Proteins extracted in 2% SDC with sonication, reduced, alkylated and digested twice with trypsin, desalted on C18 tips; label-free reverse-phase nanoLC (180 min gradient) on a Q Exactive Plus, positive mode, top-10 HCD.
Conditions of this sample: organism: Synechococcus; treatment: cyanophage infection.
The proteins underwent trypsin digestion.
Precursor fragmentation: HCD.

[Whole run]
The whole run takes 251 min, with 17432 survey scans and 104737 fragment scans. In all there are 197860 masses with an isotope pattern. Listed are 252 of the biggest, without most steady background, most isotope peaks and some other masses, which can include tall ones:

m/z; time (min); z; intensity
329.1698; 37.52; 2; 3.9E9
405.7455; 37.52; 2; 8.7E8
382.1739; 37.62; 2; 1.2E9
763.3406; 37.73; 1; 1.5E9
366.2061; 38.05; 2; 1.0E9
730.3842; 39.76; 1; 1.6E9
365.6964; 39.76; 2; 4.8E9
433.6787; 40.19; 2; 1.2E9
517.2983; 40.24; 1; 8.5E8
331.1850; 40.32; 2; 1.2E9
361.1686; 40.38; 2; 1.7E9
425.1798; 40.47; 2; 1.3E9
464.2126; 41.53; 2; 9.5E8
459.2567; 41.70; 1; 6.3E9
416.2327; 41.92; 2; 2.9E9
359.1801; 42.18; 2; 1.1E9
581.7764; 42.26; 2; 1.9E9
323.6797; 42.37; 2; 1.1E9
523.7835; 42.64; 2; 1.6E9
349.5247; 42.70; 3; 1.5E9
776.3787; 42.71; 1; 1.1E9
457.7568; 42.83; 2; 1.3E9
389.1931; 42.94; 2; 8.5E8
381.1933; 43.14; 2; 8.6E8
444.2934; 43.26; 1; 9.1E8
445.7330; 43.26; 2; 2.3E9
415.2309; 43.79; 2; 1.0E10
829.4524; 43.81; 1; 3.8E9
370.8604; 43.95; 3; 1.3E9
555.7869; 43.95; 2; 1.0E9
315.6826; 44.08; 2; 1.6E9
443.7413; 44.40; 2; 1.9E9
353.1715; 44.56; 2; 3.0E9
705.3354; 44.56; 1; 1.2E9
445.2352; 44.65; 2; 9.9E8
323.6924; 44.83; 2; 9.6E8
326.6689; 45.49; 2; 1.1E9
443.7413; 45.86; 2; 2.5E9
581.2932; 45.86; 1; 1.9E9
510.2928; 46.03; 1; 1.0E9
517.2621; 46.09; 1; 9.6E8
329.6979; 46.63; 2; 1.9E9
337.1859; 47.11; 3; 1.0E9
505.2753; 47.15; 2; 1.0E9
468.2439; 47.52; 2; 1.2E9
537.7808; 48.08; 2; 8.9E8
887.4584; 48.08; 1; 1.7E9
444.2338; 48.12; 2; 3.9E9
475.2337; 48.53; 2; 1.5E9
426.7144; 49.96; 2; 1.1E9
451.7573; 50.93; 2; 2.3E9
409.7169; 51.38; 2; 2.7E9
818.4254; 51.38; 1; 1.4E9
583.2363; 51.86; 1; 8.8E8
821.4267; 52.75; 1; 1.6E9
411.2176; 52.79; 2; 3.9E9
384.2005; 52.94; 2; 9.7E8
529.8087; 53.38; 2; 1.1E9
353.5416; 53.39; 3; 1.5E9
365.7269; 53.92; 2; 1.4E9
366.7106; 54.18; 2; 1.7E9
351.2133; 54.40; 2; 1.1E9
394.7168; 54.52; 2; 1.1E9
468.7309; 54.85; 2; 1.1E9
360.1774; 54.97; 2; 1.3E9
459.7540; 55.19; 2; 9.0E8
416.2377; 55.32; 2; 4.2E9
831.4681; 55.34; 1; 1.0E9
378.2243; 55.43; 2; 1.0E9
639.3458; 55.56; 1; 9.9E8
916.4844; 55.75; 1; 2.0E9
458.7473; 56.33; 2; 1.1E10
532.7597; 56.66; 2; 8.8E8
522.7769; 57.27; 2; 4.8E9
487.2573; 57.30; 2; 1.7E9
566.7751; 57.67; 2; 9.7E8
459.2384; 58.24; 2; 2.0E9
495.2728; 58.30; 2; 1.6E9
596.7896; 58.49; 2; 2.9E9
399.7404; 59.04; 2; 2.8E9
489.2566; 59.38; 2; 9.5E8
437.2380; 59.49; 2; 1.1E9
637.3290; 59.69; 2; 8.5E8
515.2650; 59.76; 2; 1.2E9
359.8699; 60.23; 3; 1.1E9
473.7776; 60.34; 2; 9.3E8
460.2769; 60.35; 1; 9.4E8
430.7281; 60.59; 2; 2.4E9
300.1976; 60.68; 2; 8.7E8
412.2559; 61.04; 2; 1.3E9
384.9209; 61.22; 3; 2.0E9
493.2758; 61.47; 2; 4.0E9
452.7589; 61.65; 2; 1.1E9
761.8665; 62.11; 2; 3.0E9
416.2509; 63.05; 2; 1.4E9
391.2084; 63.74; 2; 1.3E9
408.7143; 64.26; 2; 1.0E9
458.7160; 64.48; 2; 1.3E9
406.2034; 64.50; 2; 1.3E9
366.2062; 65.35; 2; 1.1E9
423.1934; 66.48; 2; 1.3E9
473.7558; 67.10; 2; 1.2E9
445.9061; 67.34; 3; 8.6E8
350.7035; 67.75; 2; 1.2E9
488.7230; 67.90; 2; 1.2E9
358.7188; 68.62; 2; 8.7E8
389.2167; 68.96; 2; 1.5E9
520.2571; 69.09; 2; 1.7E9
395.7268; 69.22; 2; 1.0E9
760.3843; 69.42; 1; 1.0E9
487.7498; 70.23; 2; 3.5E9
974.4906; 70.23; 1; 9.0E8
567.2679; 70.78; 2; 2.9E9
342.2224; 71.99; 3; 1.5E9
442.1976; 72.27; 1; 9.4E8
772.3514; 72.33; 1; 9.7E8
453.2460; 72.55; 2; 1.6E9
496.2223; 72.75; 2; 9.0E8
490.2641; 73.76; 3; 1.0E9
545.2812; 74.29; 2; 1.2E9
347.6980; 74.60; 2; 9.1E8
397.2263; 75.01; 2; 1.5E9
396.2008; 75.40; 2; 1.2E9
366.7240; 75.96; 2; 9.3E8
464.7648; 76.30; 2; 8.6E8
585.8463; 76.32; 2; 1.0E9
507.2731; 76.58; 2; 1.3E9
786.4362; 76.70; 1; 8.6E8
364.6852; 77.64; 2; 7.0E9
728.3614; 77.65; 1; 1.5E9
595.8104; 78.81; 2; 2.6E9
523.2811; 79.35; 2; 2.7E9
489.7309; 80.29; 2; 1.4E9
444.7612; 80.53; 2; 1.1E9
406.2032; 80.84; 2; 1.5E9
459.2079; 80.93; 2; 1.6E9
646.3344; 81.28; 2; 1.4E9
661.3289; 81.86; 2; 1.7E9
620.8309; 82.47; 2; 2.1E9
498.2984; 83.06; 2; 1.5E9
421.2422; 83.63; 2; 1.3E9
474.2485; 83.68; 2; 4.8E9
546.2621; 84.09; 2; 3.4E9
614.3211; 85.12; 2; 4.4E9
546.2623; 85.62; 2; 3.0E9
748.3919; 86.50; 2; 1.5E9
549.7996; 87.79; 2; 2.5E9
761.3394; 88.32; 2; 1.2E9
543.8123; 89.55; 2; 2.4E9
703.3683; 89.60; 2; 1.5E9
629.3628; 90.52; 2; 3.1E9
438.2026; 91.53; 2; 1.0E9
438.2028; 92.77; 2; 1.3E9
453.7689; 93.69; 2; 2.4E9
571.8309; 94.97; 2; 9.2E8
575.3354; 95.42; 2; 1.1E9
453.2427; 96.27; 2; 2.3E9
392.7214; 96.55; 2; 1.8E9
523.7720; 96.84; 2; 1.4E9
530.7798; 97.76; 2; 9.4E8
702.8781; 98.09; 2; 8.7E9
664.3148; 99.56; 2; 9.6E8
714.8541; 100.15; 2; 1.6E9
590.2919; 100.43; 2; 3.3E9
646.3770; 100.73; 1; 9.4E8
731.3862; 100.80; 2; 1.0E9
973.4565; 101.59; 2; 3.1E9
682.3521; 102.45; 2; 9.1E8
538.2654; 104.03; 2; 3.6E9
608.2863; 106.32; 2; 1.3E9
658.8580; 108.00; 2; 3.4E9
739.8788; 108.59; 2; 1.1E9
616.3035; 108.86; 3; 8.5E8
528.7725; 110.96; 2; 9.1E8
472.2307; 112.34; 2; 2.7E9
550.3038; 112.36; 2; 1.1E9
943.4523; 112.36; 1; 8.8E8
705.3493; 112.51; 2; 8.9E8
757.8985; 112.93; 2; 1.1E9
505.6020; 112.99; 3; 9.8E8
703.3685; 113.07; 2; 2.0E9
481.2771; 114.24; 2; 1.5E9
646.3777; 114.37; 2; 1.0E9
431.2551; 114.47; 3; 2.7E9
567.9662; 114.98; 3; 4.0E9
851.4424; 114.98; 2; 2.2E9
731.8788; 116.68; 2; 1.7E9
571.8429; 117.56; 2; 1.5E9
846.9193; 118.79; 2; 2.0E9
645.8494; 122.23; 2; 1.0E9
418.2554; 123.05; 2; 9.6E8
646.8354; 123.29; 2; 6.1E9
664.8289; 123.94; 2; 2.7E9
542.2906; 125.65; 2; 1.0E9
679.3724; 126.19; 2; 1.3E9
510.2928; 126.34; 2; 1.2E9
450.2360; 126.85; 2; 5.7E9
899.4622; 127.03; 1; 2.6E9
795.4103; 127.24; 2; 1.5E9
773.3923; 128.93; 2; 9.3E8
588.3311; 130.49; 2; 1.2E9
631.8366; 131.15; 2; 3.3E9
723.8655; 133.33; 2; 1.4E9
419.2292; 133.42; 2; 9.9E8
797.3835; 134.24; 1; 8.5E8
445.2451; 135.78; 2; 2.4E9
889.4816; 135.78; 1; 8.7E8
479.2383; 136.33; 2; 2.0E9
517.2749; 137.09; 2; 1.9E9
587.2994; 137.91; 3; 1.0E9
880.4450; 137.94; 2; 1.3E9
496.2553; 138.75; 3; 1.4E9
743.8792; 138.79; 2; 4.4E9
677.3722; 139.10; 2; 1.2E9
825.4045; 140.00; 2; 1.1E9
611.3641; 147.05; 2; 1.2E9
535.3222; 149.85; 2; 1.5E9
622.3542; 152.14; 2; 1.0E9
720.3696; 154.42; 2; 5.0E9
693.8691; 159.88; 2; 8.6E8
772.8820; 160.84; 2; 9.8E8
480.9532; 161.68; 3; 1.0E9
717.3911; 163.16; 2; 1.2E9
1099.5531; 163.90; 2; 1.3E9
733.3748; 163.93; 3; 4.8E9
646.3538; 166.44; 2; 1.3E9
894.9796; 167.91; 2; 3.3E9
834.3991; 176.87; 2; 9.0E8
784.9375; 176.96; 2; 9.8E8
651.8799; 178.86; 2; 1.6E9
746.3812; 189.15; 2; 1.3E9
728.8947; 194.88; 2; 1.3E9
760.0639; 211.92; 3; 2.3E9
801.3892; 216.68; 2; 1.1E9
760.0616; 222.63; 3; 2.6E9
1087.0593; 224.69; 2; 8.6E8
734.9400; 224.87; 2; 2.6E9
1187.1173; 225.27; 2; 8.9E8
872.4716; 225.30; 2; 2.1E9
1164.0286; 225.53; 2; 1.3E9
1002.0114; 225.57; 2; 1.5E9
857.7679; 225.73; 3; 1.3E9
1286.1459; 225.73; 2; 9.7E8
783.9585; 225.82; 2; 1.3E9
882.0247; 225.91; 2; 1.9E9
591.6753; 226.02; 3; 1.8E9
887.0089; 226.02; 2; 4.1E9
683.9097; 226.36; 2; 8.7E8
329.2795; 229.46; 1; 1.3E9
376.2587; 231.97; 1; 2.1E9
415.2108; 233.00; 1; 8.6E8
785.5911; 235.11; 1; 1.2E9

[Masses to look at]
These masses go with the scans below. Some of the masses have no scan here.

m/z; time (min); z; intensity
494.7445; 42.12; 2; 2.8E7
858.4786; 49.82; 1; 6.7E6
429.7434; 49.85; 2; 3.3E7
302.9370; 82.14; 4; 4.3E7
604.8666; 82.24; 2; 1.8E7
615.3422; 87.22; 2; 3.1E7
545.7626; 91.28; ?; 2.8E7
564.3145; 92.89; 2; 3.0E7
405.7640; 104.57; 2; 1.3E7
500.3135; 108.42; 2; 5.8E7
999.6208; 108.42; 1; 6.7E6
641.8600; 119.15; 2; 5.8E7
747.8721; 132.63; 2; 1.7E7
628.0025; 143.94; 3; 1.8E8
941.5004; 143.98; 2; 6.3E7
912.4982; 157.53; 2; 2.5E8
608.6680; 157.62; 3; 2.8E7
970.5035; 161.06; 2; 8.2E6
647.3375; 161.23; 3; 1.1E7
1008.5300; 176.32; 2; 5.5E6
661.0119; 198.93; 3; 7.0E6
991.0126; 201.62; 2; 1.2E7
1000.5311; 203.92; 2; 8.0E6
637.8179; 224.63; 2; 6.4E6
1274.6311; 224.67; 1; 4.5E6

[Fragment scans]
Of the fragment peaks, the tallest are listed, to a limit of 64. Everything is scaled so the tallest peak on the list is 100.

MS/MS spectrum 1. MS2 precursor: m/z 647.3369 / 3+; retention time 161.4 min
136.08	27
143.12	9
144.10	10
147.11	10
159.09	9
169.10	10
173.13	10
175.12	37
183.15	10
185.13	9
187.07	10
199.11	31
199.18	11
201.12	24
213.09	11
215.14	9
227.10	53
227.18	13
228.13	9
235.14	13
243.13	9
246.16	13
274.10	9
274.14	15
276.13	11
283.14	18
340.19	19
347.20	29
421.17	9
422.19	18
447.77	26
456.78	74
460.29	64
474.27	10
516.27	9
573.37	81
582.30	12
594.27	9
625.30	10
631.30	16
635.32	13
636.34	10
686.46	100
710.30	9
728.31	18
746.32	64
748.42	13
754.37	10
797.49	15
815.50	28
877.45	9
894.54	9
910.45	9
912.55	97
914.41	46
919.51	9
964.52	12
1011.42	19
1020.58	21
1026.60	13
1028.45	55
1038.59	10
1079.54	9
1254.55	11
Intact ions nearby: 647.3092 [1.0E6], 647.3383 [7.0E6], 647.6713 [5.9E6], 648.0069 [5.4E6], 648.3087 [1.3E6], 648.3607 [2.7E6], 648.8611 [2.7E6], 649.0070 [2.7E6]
Identified fragments: y1 = 175.12, y2 = 246.16, y3 = 347.20, y4 = 460.29, y5 = 573.37, y6 = 686.46, y7 = 815.50, y8 = 912.55, y8^2 = 456.78, y9 = 1026.60, b2 = 274.14, b4 = 516.27, b5 = 631.30, b6 = 746.32, b7^2 = 422.19, b8 = 914.41, b9 = 1028.45, b11 = 1254.55, y7-H2O = 797.49, y8-H2O = 894.54, y8-H2O^2 = 447.77, b6-H2O = 728.31, b9-NH3 = 1011.42, internal PA = 169.10, internal PE-CO = 199.11, internal LI-CO = 199.18, internal DP = 213.09, internal LT = 215.14, internal PE = 227.10, internal LI = 227.18, internal LE = 243.13, internal PAN = 283.14, internal PEL = 340.19
Candidate peptides: {"SK(+58.01)LEDDPANPELILTAR": 0.70}

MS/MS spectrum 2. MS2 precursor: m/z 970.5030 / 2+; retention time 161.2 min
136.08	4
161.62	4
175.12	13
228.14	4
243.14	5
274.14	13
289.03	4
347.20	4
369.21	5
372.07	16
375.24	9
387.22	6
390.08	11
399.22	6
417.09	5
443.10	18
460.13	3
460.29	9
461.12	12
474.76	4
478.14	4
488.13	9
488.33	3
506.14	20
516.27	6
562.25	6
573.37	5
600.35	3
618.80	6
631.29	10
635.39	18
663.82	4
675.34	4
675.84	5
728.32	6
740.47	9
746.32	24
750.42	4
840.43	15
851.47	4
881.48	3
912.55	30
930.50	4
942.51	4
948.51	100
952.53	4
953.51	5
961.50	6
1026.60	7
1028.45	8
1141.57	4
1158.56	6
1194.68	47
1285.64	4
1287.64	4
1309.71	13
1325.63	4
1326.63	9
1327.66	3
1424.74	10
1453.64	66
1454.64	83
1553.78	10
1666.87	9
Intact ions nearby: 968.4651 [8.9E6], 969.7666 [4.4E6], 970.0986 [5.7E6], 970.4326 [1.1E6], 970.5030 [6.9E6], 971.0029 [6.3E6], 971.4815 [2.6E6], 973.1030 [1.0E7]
Identified fragments: y3 = 347.20, y4 = 460.29, y5 = 573.37, y8 = 912.55, y9 = 1026.60, y11 = 1194.68, y12 = 1309.71, y13 = 1424.74, y14 = 1553.78, y15 = 1666.87, b2 = 274.14, b3 = 387.22, b4 = 516.27, b5 = 631.29, b6 = 746.32, b9 = 1028.45, b3-H2O = 369.21, b6-H2O = 728.32, p-H2O^2 = 961.50
Candidate peptides: {"SK(+58.01)LEDDPANPELILTAR": 0.75}

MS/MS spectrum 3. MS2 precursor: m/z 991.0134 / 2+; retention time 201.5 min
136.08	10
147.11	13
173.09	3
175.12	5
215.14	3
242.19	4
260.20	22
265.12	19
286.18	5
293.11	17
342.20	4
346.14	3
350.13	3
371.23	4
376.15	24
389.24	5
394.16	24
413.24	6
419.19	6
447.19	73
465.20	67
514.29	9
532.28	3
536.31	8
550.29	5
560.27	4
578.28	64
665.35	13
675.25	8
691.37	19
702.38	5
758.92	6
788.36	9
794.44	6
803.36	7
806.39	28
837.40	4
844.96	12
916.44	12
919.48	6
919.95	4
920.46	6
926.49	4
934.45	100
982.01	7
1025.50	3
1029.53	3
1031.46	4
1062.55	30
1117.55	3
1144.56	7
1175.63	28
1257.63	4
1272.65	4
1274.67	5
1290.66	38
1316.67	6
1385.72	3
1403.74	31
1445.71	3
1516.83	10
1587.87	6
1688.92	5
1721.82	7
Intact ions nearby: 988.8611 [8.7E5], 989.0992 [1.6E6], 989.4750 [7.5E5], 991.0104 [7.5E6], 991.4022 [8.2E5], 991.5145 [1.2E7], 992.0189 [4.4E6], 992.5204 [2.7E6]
Identified fragments: none
Candidate peptides: no reliable match

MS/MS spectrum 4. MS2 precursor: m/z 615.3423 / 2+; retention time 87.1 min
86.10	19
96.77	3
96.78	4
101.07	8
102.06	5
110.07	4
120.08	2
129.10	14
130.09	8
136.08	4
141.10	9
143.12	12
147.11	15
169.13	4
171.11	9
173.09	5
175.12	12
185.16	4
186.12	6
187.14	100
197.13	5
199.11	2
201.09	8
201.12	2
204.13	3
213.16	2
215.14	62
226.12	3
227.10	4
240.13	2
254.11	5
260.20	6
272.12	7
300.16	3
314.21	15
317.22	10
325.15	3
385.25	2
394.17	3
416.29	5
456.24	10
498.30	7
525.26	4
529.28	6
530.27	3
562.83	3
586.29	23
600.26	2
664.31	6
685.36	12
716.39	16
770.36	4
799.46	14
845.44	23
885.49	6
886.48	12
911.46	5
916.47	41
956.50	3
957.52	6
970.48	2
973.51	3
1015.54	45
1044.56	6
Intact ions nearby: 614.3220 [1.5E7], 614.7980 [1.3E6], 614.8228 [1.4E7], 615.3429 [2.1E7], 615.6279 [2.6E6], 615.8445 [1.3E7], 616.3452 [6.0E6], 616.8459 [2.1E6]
Identified fragments: y1 = 147.11, y3 = 317.22, y4 = 416.29, y7 = 716.39, y8 = 845.44, y9 = 916.47, y10 = 1015.54, b2 = 215.14, b3 = 314.21, b4 = 385.25, y1-H2O = 129.10, y1-NH3 = 130.09, b2-H2O = 197.13, a2 = 187.14, internal VA-CO = 143.12, internal VA = 171.11, internal AE-CO = 173.09, internal IV-CO = 185.16, internal AE = 201.09, internal IV = 213.16, internal VAE = 300.16, imm(L/I) = 86.10, imm(E) = 102.06
Candidate peptides: {"TIVAEGNEVAVK": 0.99}

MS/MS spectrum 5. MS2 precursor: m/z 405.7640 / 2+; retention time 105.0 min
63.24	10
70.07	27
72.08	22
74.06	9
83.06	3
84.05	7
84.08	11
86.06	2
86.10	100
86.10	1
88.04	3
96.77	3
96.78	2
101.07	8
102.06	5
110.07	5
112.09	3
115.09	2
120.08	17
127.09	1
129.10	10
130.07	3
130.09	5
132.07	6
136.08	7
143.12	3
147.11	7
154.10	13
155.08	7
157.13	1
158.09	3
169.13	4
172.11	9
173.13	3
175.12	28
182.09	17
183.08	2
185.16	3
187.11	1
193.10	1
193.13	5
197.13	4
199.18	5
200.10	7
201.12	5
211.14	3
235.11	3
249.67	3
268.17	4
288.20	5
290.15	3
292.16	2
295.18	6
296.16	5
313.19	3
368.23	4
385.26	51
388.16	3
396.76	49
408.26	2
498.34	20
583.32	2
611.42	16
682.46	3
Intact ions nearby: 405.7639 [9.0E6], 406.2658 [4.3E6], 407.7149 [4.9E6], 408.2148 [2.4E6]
Identified fragments: y1 = 175.12, y2 = 288.20, y3 = 385.26, y4 = 498.34, y4^2 = 249.67, y5 = 611.42, y6 = 682.46, b2 = 200.10, b3 = 313.19, y1-NH3 = 158.09, y3-NH3 = 368.23, b2-H2O = 182.09, b2-NH3 = 183.08, b3-H2O = 295.18, b3-NH3 = 296.16, b4-H2O = 408.26, a1 = 101.07, a2 = 172.11, p-H2O^2 = 396.76, internal LP = 211.14, imm(P) = 70.07, imm(Q-NH3) = 84.05, imm(L/I) = 86.10, imm(R-NH3) = 112.09
Candidate peptides: {"QAILPLR": 0.99}

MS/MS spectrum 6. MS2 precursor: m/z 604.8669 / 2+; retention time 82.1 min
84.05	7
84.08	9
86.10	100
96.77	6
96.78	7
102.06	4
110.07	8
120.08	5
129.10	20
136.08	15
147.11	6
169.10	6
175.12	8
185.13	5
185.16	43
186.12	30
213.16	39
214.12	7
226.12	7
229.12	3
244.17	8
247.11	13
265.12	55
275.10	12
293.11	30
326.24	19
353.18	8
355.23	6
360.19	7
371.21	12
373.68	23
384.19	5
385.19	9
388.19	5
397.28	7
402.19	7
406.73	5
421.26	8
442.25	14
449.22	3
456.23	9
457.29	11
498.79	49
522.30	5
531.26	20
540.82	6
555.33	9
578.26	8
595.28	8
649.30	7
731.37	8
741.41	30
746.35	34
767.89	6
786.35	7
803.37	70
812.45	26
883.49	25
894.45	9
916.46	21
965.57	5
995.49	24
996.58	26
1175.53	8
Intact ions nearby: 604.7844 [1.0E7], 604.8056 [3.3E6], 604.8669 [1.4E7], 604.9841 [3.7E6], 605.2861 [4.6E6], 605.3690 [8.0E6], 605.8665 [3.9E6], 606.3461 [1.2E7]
Identified fragments: y1 = 147.11, y2 = 244.17, y4 = 457.29, y6 = 741.41, y6^2 = 371.21, y7 = 812.45, y7^2 = 406.73, y8 = 883.49, y8^2 = 442.25, y9 = 996.58, y9^2 = 498.79, y10^2 = 555.33, b2 = 213.16, b3 = 326.24, b4 = 397.28, b9 = 965.57, y1-H2O = 129.10, a2 = 185.16, internal LA = 185.13, imm(K-NH3) = 84.08, imm(L/I) = 86.10, imm(H) = 110.07, imm(F) = 120.08
Candidate peptides: {"VILAAHFGRPK": 0.99}

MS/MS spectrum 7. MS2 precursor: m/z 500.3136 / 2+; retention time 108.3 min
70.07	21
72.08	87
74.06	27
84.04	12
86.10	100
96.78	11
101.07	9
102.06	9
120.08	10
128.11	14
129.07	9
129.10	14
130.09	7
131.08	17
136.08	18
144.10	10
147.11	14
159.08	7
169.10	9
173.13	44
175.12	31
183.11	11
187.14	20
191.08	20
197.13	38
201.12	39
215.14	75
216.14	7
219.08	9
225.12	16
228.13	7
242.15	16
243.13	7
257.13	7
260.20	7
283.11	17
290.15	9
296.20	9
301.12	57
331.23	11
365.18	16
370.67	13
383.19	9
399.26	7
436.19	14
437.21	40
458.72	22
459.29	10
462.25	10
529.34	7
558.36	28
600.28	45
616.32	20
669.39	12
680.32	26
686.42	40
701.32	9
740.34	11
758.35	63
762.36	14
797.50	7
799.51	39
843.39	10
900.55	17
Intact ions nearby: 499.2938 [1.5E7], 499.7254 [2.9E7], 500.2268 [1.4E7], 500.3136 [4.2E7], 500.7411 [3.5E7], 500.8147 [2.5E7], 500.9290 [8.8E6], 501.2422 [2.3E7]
Identified fragments: y1 = 147.11, y2 = 260.20, y3 = 331.23, y4 = 459.29, y5 = 558.36, y6 = 686.42, y7 = 799.51, y8 = 900.55, b2 = 201.12, b6 = 669.39, y1-H2O = 129.10, y1-NH3 = 130.09, b2-H2O = 183.11, b3-H2O = 296.20, a2 = 173.13, imm(V) = 72.08, imm(T) = 74.06, imm(Q-NH3) = 84.04, imm(L/I) = 86.10, imm(Q) = 101.07
Candidate peptides: {"VTIQVQALK": 0.99}

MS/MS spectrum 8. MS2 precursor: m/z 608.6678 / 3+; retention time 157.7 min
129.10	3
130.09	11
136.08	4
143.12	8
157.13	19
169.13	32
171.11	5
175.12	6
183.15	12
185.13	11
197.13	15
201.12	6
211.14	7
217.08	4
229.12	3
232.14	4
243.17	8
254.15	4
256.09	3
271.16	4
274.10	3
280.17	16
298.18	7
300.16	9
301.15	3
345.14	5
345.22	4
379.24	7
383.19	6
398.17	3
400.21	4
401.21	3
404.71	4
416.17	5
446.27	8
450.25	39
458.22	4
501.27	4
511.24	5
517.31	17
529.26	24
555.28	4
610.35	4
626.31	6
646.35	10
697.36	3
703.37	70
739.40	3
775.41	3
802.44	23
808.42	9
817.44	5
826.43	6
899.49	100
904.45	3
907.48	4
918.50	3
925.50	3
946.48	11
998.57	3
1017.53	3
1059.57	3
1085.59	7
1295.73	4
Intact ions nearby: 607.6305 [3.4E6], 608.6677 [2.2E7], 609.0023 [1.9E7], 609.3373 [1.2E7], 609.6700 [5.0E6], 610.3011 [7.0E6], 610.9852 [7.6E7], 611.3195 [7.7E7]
Identified fragments: y1 = 175.12, y2 = 232.14, y3 = 345.22, y4 = 446.27, y5 = 517.31, y6 = 646.35, y7 = 703.37, y8 = 802.44, y9 = 899.49, y9^2 = 450.25, y10 = 998.57, y11 = 1085.59, y13 = 1295.73, b2 = 185.13, b3 = 300.16, b4 = 401.21, b5 = 458.22, b6 = 529.26, b7 = 626.31, b8 = 739.40, b9 = 826.43, b10 = 925.50, b4-H2O = 383.19, b9-H2O = 808.42, b10-H2O = 907.48, a2 = 157.13, a6 = 501.27, internal LG-CO = 143.12, internal VP-CO = 169.13, internal LG = 171.11, internal PI-CO = 183.15, internal VP = 197.13, internal IS = 201.12, internal PI = 211.14, internal DT = 217.08, internal LD = 229.12, internal PVG = 254.15, internal DTG-H2O = 256.09, internal DTG = 274.10, internal PIS-H2O = 280.17, internal PIS = 298.18, internal DTGA = 345.14, internal PVGEAT = 555.28
Candidate peptides: {"ALDTGAPISVPVGEATLGR": 0.99}

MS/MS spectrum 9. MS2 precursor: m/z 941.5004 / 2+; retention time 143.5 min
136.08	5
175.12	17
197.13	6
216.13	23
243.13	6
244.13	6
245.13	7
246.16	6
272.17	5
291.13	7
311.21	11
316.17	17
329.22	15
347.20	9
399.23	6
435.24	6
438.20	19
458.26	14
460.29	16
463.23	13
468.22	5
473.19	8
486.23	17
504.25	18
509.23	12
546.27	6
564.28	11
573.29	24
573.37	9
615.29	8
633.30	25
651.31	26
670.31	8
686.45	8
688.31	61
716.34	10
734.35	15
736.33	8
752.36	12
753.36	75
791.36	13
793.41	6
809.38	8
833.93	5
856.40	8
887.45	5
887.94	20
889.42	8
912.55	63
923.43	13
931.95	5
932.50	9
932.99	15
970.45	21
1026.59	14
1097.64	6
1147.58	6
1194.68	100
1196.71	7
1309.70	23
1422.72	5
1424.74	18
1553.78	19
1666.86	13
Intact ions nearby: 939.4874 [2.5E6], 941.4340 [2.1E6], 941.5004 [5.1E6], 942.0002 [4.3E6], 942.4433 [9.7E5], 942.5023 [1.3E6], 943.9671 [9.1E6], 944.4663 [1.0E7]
Identified fragments: y1 = 175.12, y2 = 246.16, y3 = 347.20, y4 = 460.29, y5 = 573.37, y8 = 912.55, y9 = 1026.59, y11 = 1194.68, y12 = 1309.70, y13 = 1424.74, y14 = 1553.78, y15 = 1666.86, y15^2 = 833.93, b2 = 216.13, b3 = 329.22, b4 = 458.26, b5 = 573.29, b6 = 688.31, b8 = 856.40, b9 = 970.45, b13 = 1422.72, b3-H2O = 311.21, b6-H2O = 670.31, p-H2O^2 = 932.50, p-NH3^2 = 932.99, internal LE = 243.13, internal LEDD = 473.19, internal PANPE = 509.23
Candidate peptides: {"SKLEDDPANPELILTAR": 0.99}

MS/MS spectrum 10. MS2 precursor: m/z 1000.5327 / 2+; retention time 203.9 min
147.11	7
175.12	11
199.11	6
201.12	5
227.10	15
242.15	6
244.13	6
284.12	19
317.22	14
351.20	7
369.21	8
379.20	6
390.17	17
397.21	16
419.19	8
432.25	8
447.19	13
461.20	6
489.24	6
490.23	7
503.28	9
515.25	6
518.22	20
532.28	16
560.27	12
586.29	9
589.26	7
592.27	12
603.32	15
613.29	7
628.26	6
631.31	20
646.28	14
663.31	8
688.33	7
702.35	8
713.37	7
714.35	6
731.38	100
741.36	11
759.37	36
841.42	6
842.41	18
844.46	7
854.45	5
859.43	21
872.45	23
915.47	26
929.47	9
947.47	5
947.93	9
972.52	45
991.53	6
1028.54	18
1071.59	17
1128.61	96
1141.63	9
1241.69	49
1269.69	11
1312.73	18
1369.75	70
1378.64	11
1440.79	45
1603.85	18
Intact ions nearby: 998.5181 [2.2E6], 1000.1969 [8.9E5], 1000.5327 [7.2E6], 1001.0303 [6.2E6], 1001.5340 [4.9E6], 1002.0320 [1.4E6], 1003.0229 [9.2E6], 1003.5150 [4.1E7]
Identified fragments: y1 = 147.11, y3 = 317.22, y4 = 432.25, y5 = 503.28, y7 = 731.38, y8 = 859.43, y9 = 972.52, y10 = 1071.59, y11 = 1128.61, y12 = 1241.69, y13 = 1312.73, y14 = 1369.75, y15 = 1440.79, y16 = 1603.85, y18^2 = 915.47, b4 = 397.21, b5 = 560.27, b6 = 631.31, b7 = 688.33, b8 = 759.37, b9 = 872.45, b10 = 929.47, b11 = 1028.54, b12 = 1141.63, b13 = 1269.69, y7-H2O = 713.37, y7-NH3 = 714.35, y8-H2O = 841.42, y8-NH3 = 842.41, b4-H2O = 379.20, b6-H2O = 613.29, b8-H2O = 741.36, b9-H2O = 854.45, a4 = 369.21, a5 = 532.28, a6 = 603.32, a9 = 844.46, p-H2O^2 = 991.53, internal PE-CO = 199.11, internal PE = 227.10, internal LQ = 242.15, internal GPE = 284.12, internal PEY = 390.17, internal GPEY = 447.19, internal PEYA = 461.20, internal PEYAG = 518.22, internal PEYAGA = 589.26
Candidate peptides: {"IGPEYAGALGVLQPMADGLK": 0.99}

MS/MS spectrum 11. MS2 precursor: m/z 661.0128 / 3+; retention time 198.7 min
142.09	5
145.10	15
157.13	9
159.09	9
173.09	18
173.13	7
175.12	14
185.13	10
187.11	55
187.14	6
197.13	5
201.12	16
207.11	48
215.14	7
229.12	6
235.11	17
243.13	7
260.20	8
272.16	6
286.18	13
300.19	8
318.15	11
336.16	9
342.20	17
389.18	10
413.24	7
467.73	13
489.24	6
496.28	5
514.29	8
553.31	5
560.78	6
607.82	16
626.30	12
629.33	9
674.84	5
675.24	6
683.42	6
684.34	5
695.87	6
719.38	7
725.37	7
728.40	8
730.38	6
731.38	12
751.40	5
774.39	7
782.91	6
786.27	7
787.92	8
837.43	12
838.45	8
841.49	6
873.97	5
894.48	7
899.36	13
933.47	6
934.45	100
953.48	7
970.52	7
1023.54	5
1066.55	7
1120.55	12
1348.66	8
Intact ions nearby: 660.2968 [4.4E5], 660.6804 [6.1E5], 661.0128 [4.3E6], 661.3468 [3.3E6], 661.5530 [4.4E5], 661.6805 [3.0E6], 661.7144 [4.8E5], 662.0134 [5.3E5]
Identified fragments: y2 = 260.20, y8 = 934.45, y8^2 = 467.73, y9 = 1120.55, y9^2 = 560.78, y11 = 1348.66, y11^2 = 674.84, y12^2 = 731.38, y13^2 = 787.92, y15^2 = 873.97, b2 = 235.11, b3 = 336.16, b3-H2O = 318.15, b4-H2O = 389.18, b7-H2O = 730.38, a2 = 207.11, internal TA-CO = 145.10, internal AL-CO = 157.13, internal TA = 173.09, internal AL = 185.13, internal LD-CO = 201.12, internal EI-CO = 215.14, internal LD = 229.12, internal EI = 243.13, internal TAL = 286.18, internal LK(+58.01) = 300.19, internal LLD = 342.20, internal ALLD = 413.24
Candidate peptides: {"AYTALLDLK(+58.01)PGDEFEIK": 0.75}

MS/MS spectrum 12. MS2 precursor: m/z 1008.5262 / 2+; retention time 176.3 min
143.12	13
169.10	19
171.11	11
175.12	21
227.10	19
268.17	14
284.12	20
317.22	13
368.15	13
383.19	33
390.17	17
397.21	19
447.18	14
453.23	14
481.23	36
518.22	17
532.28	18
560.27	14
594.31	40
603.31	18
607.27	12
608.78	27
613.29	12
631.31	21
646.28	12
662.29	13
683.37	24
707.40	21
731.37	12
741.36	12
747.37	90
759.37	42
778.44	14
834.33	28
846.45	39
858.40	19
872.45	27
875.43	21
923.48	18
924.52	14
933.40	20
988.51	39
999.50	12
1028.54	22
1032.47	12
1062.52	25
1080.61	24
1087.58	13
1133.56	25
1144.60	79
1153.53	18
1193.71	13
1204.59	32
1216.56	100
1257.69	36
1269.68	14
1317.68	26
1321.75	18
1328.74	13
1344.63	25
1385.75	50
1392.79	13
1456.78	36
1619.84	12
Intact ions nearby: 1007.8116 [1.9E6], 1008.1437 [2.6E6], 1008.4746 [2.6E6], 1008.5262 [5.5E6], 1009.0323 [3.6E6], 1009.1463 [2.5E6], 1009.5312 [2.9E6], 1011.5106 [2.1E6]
Compared with scan 10, the neutral mass is about 15.99 Da heavier. The peaks in common include scan 10's b4, b5, b6, b8, b9, b11, b13 and y3. Shifted by that mass: that scan's y7 to 747.37, y8 to 875.43, y9 to 988.51, y10 to 1087.58, y11 to 1144.60.
Identified fragments: y3 = 317.22, y7 = 747.37, y8 = 875.43, y9 = 988.51, y10 = 1087.58, y11 = 1144.60, y12 = 1257.69, y13 = 1328.74, y14 = 1385.75, y15 = 1456.78, y16 = 1619.84, y18^2 = 923.48, b2 = 171.11, b3 = 268.17, b4 = 397.21, b5 = 560.27, b6 = 631.31, b8 = 759.37, b9 = 872.45, b11 = 1028.54, b13 = 1269.68, y7-CH4SO = 683.37, y8-NH3 = 858.40, y9-CH4SO = 924.52, y11-CH4SO = 1080.61, y14-CH4SO = 1321.75, y15-CH4SO = 1392.79, b6-H2O = 613.29, b8-H2O = 741.36, a2 = 143.12, a5 = 532.28, a6 = 603.31, a8 = 731.37, internal PE = 227.10, internal GPE = 284.12, internal PEY = 390.17, internal GPEY = 447.18, internal PEYAG = 518.22
Candidate peptides: {"IGPEYAGALGVLQPM(+15.99)ADGLK": 0.99}

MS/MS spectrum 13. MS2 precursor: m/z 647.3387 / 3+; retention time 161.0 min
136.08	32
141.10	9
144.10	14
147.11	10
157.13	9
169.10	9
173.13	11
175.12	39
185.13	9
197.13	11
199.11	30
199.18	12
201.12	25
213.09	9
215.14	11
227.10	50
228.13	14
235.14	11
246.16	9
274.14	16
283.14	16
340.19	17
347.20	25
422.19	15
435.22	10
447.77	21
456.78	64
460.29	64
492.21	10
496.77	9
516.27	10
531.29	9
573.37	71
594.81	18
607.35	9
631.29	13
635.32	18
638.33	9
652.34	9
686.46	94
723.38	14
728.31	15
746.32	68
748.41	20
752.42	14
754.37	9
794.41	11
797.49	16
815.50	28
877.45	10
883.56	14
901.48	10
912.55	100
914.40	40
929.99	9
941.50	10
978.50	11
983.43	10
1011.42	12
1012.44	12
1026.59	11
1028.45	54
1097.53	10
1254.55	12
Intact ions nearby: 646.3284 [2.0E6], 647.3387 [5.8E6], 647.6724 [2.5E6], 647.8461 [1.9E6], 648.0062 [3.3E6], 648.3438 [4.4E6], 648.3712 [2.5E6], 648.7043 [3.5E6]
Against scan 9, this peptide measures about 58.01 Da heavier. Shared peaks include scan 9's y1, y2, y3, y4, y5, y8 and y9. Moved by the same mass: scan 9's b2 to 274.14, b4 to 516.27, b5 to 631.29, b6 to 746.32, b8 to 914.40.
Identified fragments: y1 = 175.12, y2 = 246.16, y3 = 347.20, y4 = 460.29, y5 = 573.37, y6 = 686.46, y7 = 815.50, y8 = 912.55, y8^2 = 456.78, y9 = 1026.59, b2 = 274.14, b4 = 516.27, b5 = 631.29, b6 = 746.32, b7^2 = 422.19, b8 = 914.40, b9 = 1028.45, b11 = 1254.55, y7-H2O = 797.49, y8-H2O^2 = 447.77, b6-H2O = 728.31, b9-NH3 = 1011.42, internal PA-CO = 141.10, internal PA = 169.10, internal LT-H2O = 197.13, internal PE-CO = 199.11, internal DP = 213.09, internal LT = 215.14, internal PE = 227.10, internal PAN = 283.14, internal PEL = 340.19
Candidate peptides: {"SK(+58.01)LEDDPANPELILTAR": 0.70}

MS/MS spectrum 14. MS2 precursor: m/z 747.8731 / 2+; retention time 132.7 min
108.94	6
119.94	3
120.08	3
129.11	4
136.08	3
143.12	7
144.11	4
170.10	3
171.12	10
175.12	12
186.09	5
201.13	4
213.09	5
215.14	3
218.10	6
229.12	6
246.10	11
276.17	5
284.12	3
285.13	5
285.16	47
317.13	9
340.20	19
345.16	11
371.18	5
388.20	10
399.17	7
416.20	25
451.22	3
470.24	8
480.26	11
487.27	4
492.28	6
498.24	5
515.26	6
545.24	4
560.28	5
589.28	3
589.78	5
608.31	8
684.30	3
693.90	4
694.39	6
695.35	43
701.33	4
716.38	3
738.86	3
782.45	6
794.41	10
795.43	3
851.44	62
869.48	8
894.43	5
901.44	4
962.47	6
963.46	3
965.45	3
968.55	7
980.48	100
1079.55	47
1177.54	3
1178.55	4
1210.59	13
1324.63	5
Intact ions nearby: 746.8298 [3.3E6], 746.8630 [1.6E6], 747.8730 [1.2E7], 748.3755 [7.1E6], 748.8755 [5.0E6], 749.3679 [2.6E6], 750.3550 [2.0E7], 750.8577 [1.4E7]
Identified fragments: y6 = 695.35, y7 = 794.41, y8 = 851.44, y9 = 980.48, y10 = 1079.55, y11 = 1210.59, y12 = 1324.63, b2 = 171.12, b3 = 285.16, b4 = 416.20, b5 = 515.26, b7 = 701.33, y1-H2O = 129.11, y9-H2O = 962.47, y9-NH3 = 963.46, b4-NH3 = 399.17, b5-NH3 = 498.24, b7-NH3 = 684.30, a2 = 143.12, a4 = 388.20, a5 = 487.27, p-H2O^2 = 738.86, internal AN = 186.09, internal VE-CO = 201.13, internal NM-CO = 218.10, internal VE = 229.12, internal NM = 246.10, internal ANM = 317.13, internal NMV = 345.16, imm(F) = 120.08
Candidate peptides: {"VANMVEGVDQGFTK": 0.90}

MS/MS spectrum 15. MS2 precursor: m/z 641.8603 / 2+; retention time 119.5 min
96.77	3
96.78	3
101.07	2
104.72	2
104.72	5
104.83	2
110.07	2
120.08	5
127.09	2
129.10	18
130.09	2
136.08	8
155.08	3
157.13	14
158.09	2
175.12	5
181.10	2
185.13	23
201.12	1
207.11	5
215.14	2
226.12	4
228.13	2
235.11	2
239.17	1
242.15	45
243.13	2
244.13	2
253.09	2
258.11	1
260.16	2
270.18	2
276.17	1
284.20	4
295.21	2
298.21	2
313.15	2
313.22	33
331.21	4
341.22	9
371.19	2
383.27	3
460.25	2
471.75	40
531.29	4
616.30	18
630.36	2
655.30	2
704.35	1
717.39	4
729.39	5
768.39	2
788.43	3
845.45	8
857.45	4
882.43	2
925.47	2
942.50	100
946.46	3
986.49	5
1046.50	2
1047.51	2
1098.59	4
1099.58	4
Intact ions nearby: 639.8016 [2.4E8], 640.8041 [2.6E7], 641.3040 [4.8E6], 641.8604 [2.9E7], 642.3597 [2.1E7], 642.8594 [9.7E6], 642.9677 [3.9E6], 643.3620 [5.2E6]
Identified fragments: y1 = 175.12, y3 = 331.21, y4 = 460.25, y5 = 531.29, y6 = 630.36, y7 = 717.39, y8 = 788.43, y9 = 845.45, y10 = 942.50, y10^2 = 471.75, y12 = 1098.59, b2 = 185.13, b3 = 242.15, b4 = 341.22, y1-NH3 = 158.09, y10-NH3 = 925.47, a2 = 157.13, a4 = 313.22, internal PG-CO = 127.09, internal PG = 155.08, internal PGA = 226.12, internal AEG = 258.11, internal LGV = 270.18, internal PGAS = 313.15, y12 M+1 = 1099.58
Candidate peptides: {"ALGVPGASVAEGVR": 0.99}

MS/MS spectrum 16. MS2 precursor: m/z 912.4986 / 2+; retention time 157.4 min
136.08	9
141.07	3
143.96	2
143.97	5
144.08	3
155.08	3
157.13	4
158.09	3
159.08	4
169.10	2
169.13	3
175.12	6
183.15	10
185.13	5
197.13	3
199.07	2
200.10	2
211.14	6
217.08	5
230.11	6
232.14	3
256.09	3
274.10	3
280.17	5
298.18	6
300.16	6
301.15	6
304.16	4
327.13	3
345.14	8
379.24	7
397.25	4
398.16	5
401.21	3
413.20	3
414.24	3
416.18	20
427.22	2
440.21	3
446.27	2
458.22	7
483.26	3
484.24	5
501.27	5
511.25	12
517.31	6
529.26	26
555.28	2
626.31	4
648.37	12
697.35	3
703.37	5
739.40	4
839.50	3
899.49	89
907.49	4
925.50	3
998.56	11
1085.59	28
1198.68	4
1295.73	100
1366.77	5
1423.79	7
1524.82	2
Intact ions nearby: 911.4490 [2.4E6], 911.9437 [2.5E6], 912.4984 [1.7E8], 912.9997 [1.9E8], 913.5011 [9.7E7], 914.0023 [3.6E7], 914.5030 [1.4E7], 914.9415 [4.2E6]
The same neutral mass as scan 8, in a different charge state and at about the same time. The peaks in common include scan 8's y2, y4, y5, y7, y9, y10, y11 and y13.
Identified fragments: y1 = 175.12, y2 = 232.14, y4 = 446.27, y5 = 517.31, y7 = 703.37, y9 = 899.49, y10 = 998.56, y11 = 1085.59, y12 = 1198.68, y13 = 1295.73, y13^2 = 648.37, y14 = 1366.77, y15 = 1423.79, b2 = 185.13, b3 = 300.16, b4 = 401.21, b5 = 458.22, b6 = 529.26, b7 = 626.31, b8 = 739.40, b10 = 925.50, y1-NH3 = 158.09, b5-H2O = 440.21, b6-H2O = 511.25, b10-H2O = 907.49, a2 = 157.13, a6 = 501.27, internal TG-H2O = 141.07, internal TG = 159.08, internal AP = 169.10, internal VP-CO = 169.13, internal PI-CO = 183.15, internal VP = 197.13, internal DT-H2O = 199.07, internal PI = 211.14, internal DT = 217.08, internal TGA = 230.11, internal DTG-H2O = 256.09, internal DTG = 274.10, internal PIS-H2O = 280.17, internal PIS = 298.18, internal DTGA = 345.14, internal PISV = 397.25, internal PVGEAT = 555.28
Candidate peptides: {"ALDTGAPISVPVGEATLGR": 0.99}

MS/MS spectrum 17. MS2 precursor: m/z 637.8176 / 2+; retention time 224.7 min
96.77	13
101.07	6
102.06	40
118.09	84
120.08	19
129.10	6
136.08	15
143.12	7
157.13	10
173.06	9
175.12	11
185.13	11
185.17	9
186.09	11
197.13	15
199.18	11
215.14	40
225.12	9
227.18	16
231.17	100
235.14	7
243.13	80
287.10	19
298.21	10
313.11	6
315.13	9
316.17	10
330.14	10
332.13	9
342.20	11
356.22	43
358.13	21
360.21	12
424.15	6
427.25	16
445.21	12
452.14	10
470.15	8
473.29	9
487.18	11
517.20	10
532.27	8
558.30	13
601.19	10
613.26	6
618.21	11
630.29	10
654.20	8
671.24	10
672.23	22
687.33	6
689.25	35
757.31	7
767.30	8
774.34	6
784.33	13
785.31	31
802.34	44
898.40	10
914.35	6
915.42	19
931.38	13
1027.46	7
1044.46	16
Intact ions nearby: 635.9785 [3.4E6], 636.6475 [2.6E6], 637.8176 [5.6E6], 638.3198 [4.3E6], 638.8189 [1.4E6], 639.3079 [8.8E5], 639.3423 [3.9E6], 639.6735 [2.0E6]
Identified fragments: y1 = 118.09, y2 = 231.17, y3 = 360.21, y4 = 473.29, b2 = 173.06, b3 = 287.10, b4 = 358.13, b5 = 487.18, b6 = 618.21, b7 = 689.25, b8 = 802.34, b9 = 915.42, b10 = 1044.46, y3-H2O = 342.20, b5-NH3 = 470.15, b6-NH3 = 601.19, b7-H2O = 671.24, b7-NH3 = 672.23, b8-H2O = 784.33, b8-NH3 = 785.31, b9-NH3 = 898.40, a4 = 330.14, a8 = 774.34, internal AI-CO = 157.13, internal AI = 185.13, internal NA = 186.09, internal II-CO = 199.18, internal IE-CO = 215.14, internal IE-H2O = 225.12, internal II = 227.18, internal IE = 243.13, internal AII = 298.21, internal NAE = 315.13, internal MAI = 316.17, internal AEM = 332.13, internal IIE = 356.22, internal AIIE = 427.25, internal EMAI = 445.21, imm(E) = 102.06
Candidate peptides: {"GDNAEMAIIELV": 0.99}

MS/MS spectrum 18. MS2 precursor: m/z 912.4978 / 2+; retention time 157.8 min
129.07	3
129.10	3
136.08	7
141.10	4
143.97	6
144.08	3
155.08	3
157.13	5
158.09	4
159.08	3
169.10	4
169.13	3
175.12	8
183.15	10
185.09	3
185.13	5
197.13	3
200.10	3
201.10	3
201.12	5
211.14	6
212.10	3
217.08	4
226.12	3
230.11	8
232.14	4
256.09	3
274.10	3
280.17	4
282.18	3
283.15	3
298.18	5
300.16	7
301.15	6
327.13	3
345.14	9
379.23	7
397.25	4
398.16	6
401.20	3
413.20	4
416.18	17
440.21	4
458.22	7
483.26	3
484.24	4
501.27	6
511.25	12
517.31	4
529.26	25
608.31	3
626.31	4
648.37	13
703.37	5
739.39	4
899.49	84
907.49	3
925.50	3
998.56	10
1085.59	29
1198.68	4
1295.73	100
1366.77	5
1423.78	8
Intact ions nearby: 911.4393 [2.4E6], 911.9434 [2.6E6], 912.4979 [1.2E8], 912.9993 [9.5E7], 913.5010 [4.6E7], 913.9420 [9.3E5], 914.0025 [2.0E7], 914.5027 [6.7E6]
The same neutral mass as scan 8, in a different charge state and at about the same time. The peaks in common include scan 8's y1, y2, y5, y7, y9, y10, y11 and y13.
Identified fragments: y1 = 175.12, y2 = 232.14, y5 = 517.31, y7 = 703.37, y9 = 899.49, y10 = 998.56, y11 = 1085.59, y12 = 1198.68, y13 = 1295.73, y13^2 = 648.37, y14 = 1366.77, y15 = 1423.78, b2 = 185.13, b3 = 300.16, b4 = 401.20, b5 = 458.22, b6 = 529.26, b7 = 626.31, b8 = 739.39, b10 = 925.50, y1-NH3 = 158.09, b5-H2O = 440.21, b6-H2O = 511.25, b7-H2O = 608.31, b10-H2O = 907.49, a2 = 157.13, a6 = 501.27, internal GA = 129.07, internal AP-CO = 141.10, internal TG = 159.08, internal AP = 169.10, internal VP-CO = 169.13, internal PI-CO = 183.15, internal VP = 197.13, internal IS = 201.12, internal PI = 211.14, internal TGA-H2O = 212.10, internal DT = 217.08, internal GAP = 226.12, internal TGA = 230.11, internal DTG-H2O = 256.09, internal DTG = 274.10, internal PIS-H2O = 280.17, internal API = 282.18, internal PIS = 298.18, internal DTGA = 345.14, internal PISV = 397.25
Candidate peptides: {"ALDTGAPISVPVGEATLGR": 0.99}

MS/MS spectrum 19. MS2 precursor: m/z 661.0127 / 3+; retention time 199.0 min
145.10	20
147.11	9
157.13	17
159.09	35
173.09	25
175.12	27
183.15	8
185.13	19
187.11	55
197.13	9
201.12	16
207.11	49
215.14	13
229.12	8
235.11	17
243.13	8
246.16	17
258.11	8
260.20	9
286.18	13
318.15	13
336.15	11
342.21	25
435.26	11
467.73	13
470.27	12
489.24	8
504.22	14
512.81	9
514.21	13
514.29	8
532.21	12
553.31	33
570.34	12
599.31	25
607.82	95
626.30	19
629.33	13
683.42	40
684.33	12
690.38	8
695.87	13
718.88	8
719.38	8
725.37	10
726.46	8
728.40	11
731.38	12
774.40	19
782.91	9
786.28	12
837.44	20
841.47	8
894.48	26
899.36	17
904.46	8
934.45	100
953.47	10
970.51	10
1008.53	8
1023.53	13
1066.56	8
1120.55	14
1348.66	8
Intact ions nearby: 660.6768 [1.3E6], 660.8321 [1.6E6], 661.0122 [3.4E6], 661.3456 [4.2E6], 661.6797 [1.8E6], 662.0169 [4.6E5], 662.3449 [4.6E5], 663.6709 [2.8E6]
Identified fragments: y1 = 147.11, y2 = 260.20, y8 = 934.45, y8^2 = 467.73, y9 = 1120.55, y11 = 1348.66, y12^2 = 731.38, b2 = 235.11, b3 = 336.15, b3-H2O = 318.15, a2 = 207.11, internal TAL = 286.18, internal LLD = 342.21
Candidate peptides: {"AYTALLDLK(+58.01)PGDEFEIK": 0.75}

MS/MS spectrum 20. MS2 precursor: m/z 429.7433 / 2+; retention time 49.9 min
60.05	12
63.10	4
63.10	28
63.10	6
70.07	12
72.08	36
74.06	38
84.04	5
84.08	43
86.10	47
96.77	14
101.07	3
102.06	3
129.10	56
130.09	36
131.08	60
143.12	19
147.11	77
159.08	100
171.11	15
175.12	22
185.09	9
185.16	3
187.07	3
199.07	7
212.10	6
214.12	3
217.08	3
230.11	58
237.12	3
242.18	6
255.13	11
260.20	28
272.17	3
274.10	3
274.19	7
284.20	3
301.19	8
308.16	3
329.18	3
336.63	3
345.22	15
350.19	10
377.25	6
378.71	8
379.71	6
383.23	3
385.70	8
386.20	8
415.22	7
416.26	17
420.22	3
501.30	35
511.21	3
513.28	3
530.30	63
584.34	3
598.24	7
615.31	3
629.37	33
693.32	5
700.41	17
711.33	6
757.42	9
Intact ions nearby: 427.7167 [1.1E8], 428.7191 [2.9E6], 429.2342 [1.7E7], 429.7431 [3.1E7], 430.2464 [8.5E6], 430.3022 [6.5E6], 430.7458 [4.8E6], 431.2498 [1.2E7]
Identified fragments: y1 = 175.12, y2 = 274.19, y3 = 345.22, y4 = 416.26, y5 = 530.30, y6 = 629.37, y7 = 700.41, y8 = 757.42, b2 = 159.08, b3 = 230.11, b4 = 329.18, y5-NH3 = 513.28, b3-H2O = 212.10, a1 = 74.06, a2 = 131.08, a4 = 301.19, internal AV-CO = 143.12, internal AV = 171.11, internal VN = 214.12, imm(V) = 72.08
Candidate peptides: {"TGAVNAAVR": 0.99}

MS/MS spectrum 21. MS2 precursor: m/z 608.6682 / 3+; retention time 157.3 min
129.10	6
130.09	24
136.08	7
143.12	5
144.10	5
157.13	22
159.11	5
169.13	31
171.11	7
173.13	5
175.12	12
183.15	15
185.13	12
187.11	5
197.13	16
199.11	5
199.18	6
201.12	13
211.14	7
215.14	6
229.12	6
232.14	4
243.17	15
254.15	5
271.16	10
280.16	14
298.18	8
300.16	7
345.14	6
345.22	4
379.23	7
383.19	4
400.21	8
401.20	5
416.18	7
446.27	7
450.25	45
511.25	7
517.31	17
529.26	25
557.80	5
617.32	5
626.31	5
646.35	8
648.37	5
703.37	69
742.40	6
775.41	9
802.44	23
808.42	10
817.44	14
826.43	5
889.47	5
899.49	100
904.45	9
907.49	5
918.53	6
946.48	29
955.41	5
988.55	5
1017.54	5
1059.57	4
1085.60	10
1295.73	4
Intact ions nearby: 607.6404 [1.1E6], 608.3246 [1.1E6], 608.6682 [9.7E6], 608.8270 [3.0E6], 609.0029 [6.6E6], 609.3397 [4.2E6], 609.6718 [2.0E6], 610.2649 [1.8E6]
The same neutral mass as scan 16, at another charge and at about the same time. Shared peaks include that scan's y2, y4, y5, y7, y9, y11, y13 and y13^2.
Identified fragments: y1 = 175.12, y2 = 232.14, y3 = 345.22, y4 = 446.27, y5 = 517.31, y6 = 646.35, y7 = 703.37, y8 = 802.44, y9 = 899.49, y9^2 = 450.25, y11 = 1085.60, y13 = 1295.73, y13^2 = 648.37, b2 = 185.13, b3 = 300.16, b4 = 401.20, b6 = 529.26, b7 = 626.31, b9 = 826.43, b4-H2O = 383.19, b6-H2O = 511.25, b9-H2O = 808.42, b10-H2O = 907.49, a2 = 157.13, internal LG-CO = 143.12, internal SV-CO = 159.11, internal VP-CO = 169.13, internal LG = 171.11, internal IS-CO = 173.13, internal PI-CO = 183.15, internal SV = 187.11, internal VP = 197.13, internal IS = 201.12, internal PI = 211.14, internal TL = 215.14, internal LD = 229.12, internal PVG = 254.15, internal PIS-H2O = 280.16, internal PIS = 298.18, internal DTGA = 345.14
Candidate peptides: {"ALDTGAPISVPVGEATLGR": 0.99}

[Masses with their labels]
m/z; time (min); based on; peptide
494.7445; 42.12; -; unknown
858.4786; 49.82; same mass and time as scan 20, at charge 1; TGAVNAAVR
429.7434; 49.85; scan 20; TGAVNAAVR
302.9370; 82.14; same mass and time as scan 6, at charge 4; VILAAHFGRPK
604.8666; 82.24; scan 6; VILAAHFGRPK
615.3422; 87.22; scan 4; TIVAEGNEVAVK
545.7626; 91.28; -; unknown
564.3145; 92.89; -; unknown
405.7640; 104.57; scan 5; QAILPLR
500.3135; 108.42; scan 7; VTIQVQALK
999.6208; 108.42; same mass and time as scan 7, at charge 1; VTIQVQALK
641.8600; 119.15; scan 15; ALGVPGASVAEGVR
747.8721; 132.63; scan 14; VANMVEGVDQGFTK
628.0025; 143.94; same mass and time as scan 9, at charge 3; SKLEDDPANPELILTAR
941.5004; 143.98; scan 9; SKLEDDPANPELILTAR
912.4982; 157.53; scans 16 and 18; ALDTGAPISVPVGEATLGR
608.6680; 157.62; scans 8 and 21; ALDTGAPISVPVGEATLGR
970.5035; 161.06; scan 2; SK(+58.01)LEDDPANPELILTAR (uncertain)
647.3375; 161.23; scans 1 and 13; SK(+58.01)LEDDPANPELILTAR (uncertain)
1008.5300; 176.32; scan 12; IGPEYAGALGVLQPM(+15.99)ADGLK
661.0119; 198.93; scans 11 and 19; AYTALLDLK(+58.01)PGDEFEIK (uncertain)
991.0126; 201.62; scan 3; unknown
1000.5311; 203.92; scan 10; IGPEYAGALGVLQPMADGLK
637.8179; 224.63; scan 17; GDNAEMAIIELV
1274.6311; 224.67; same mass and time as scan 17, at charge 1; GDNAEMAIIELV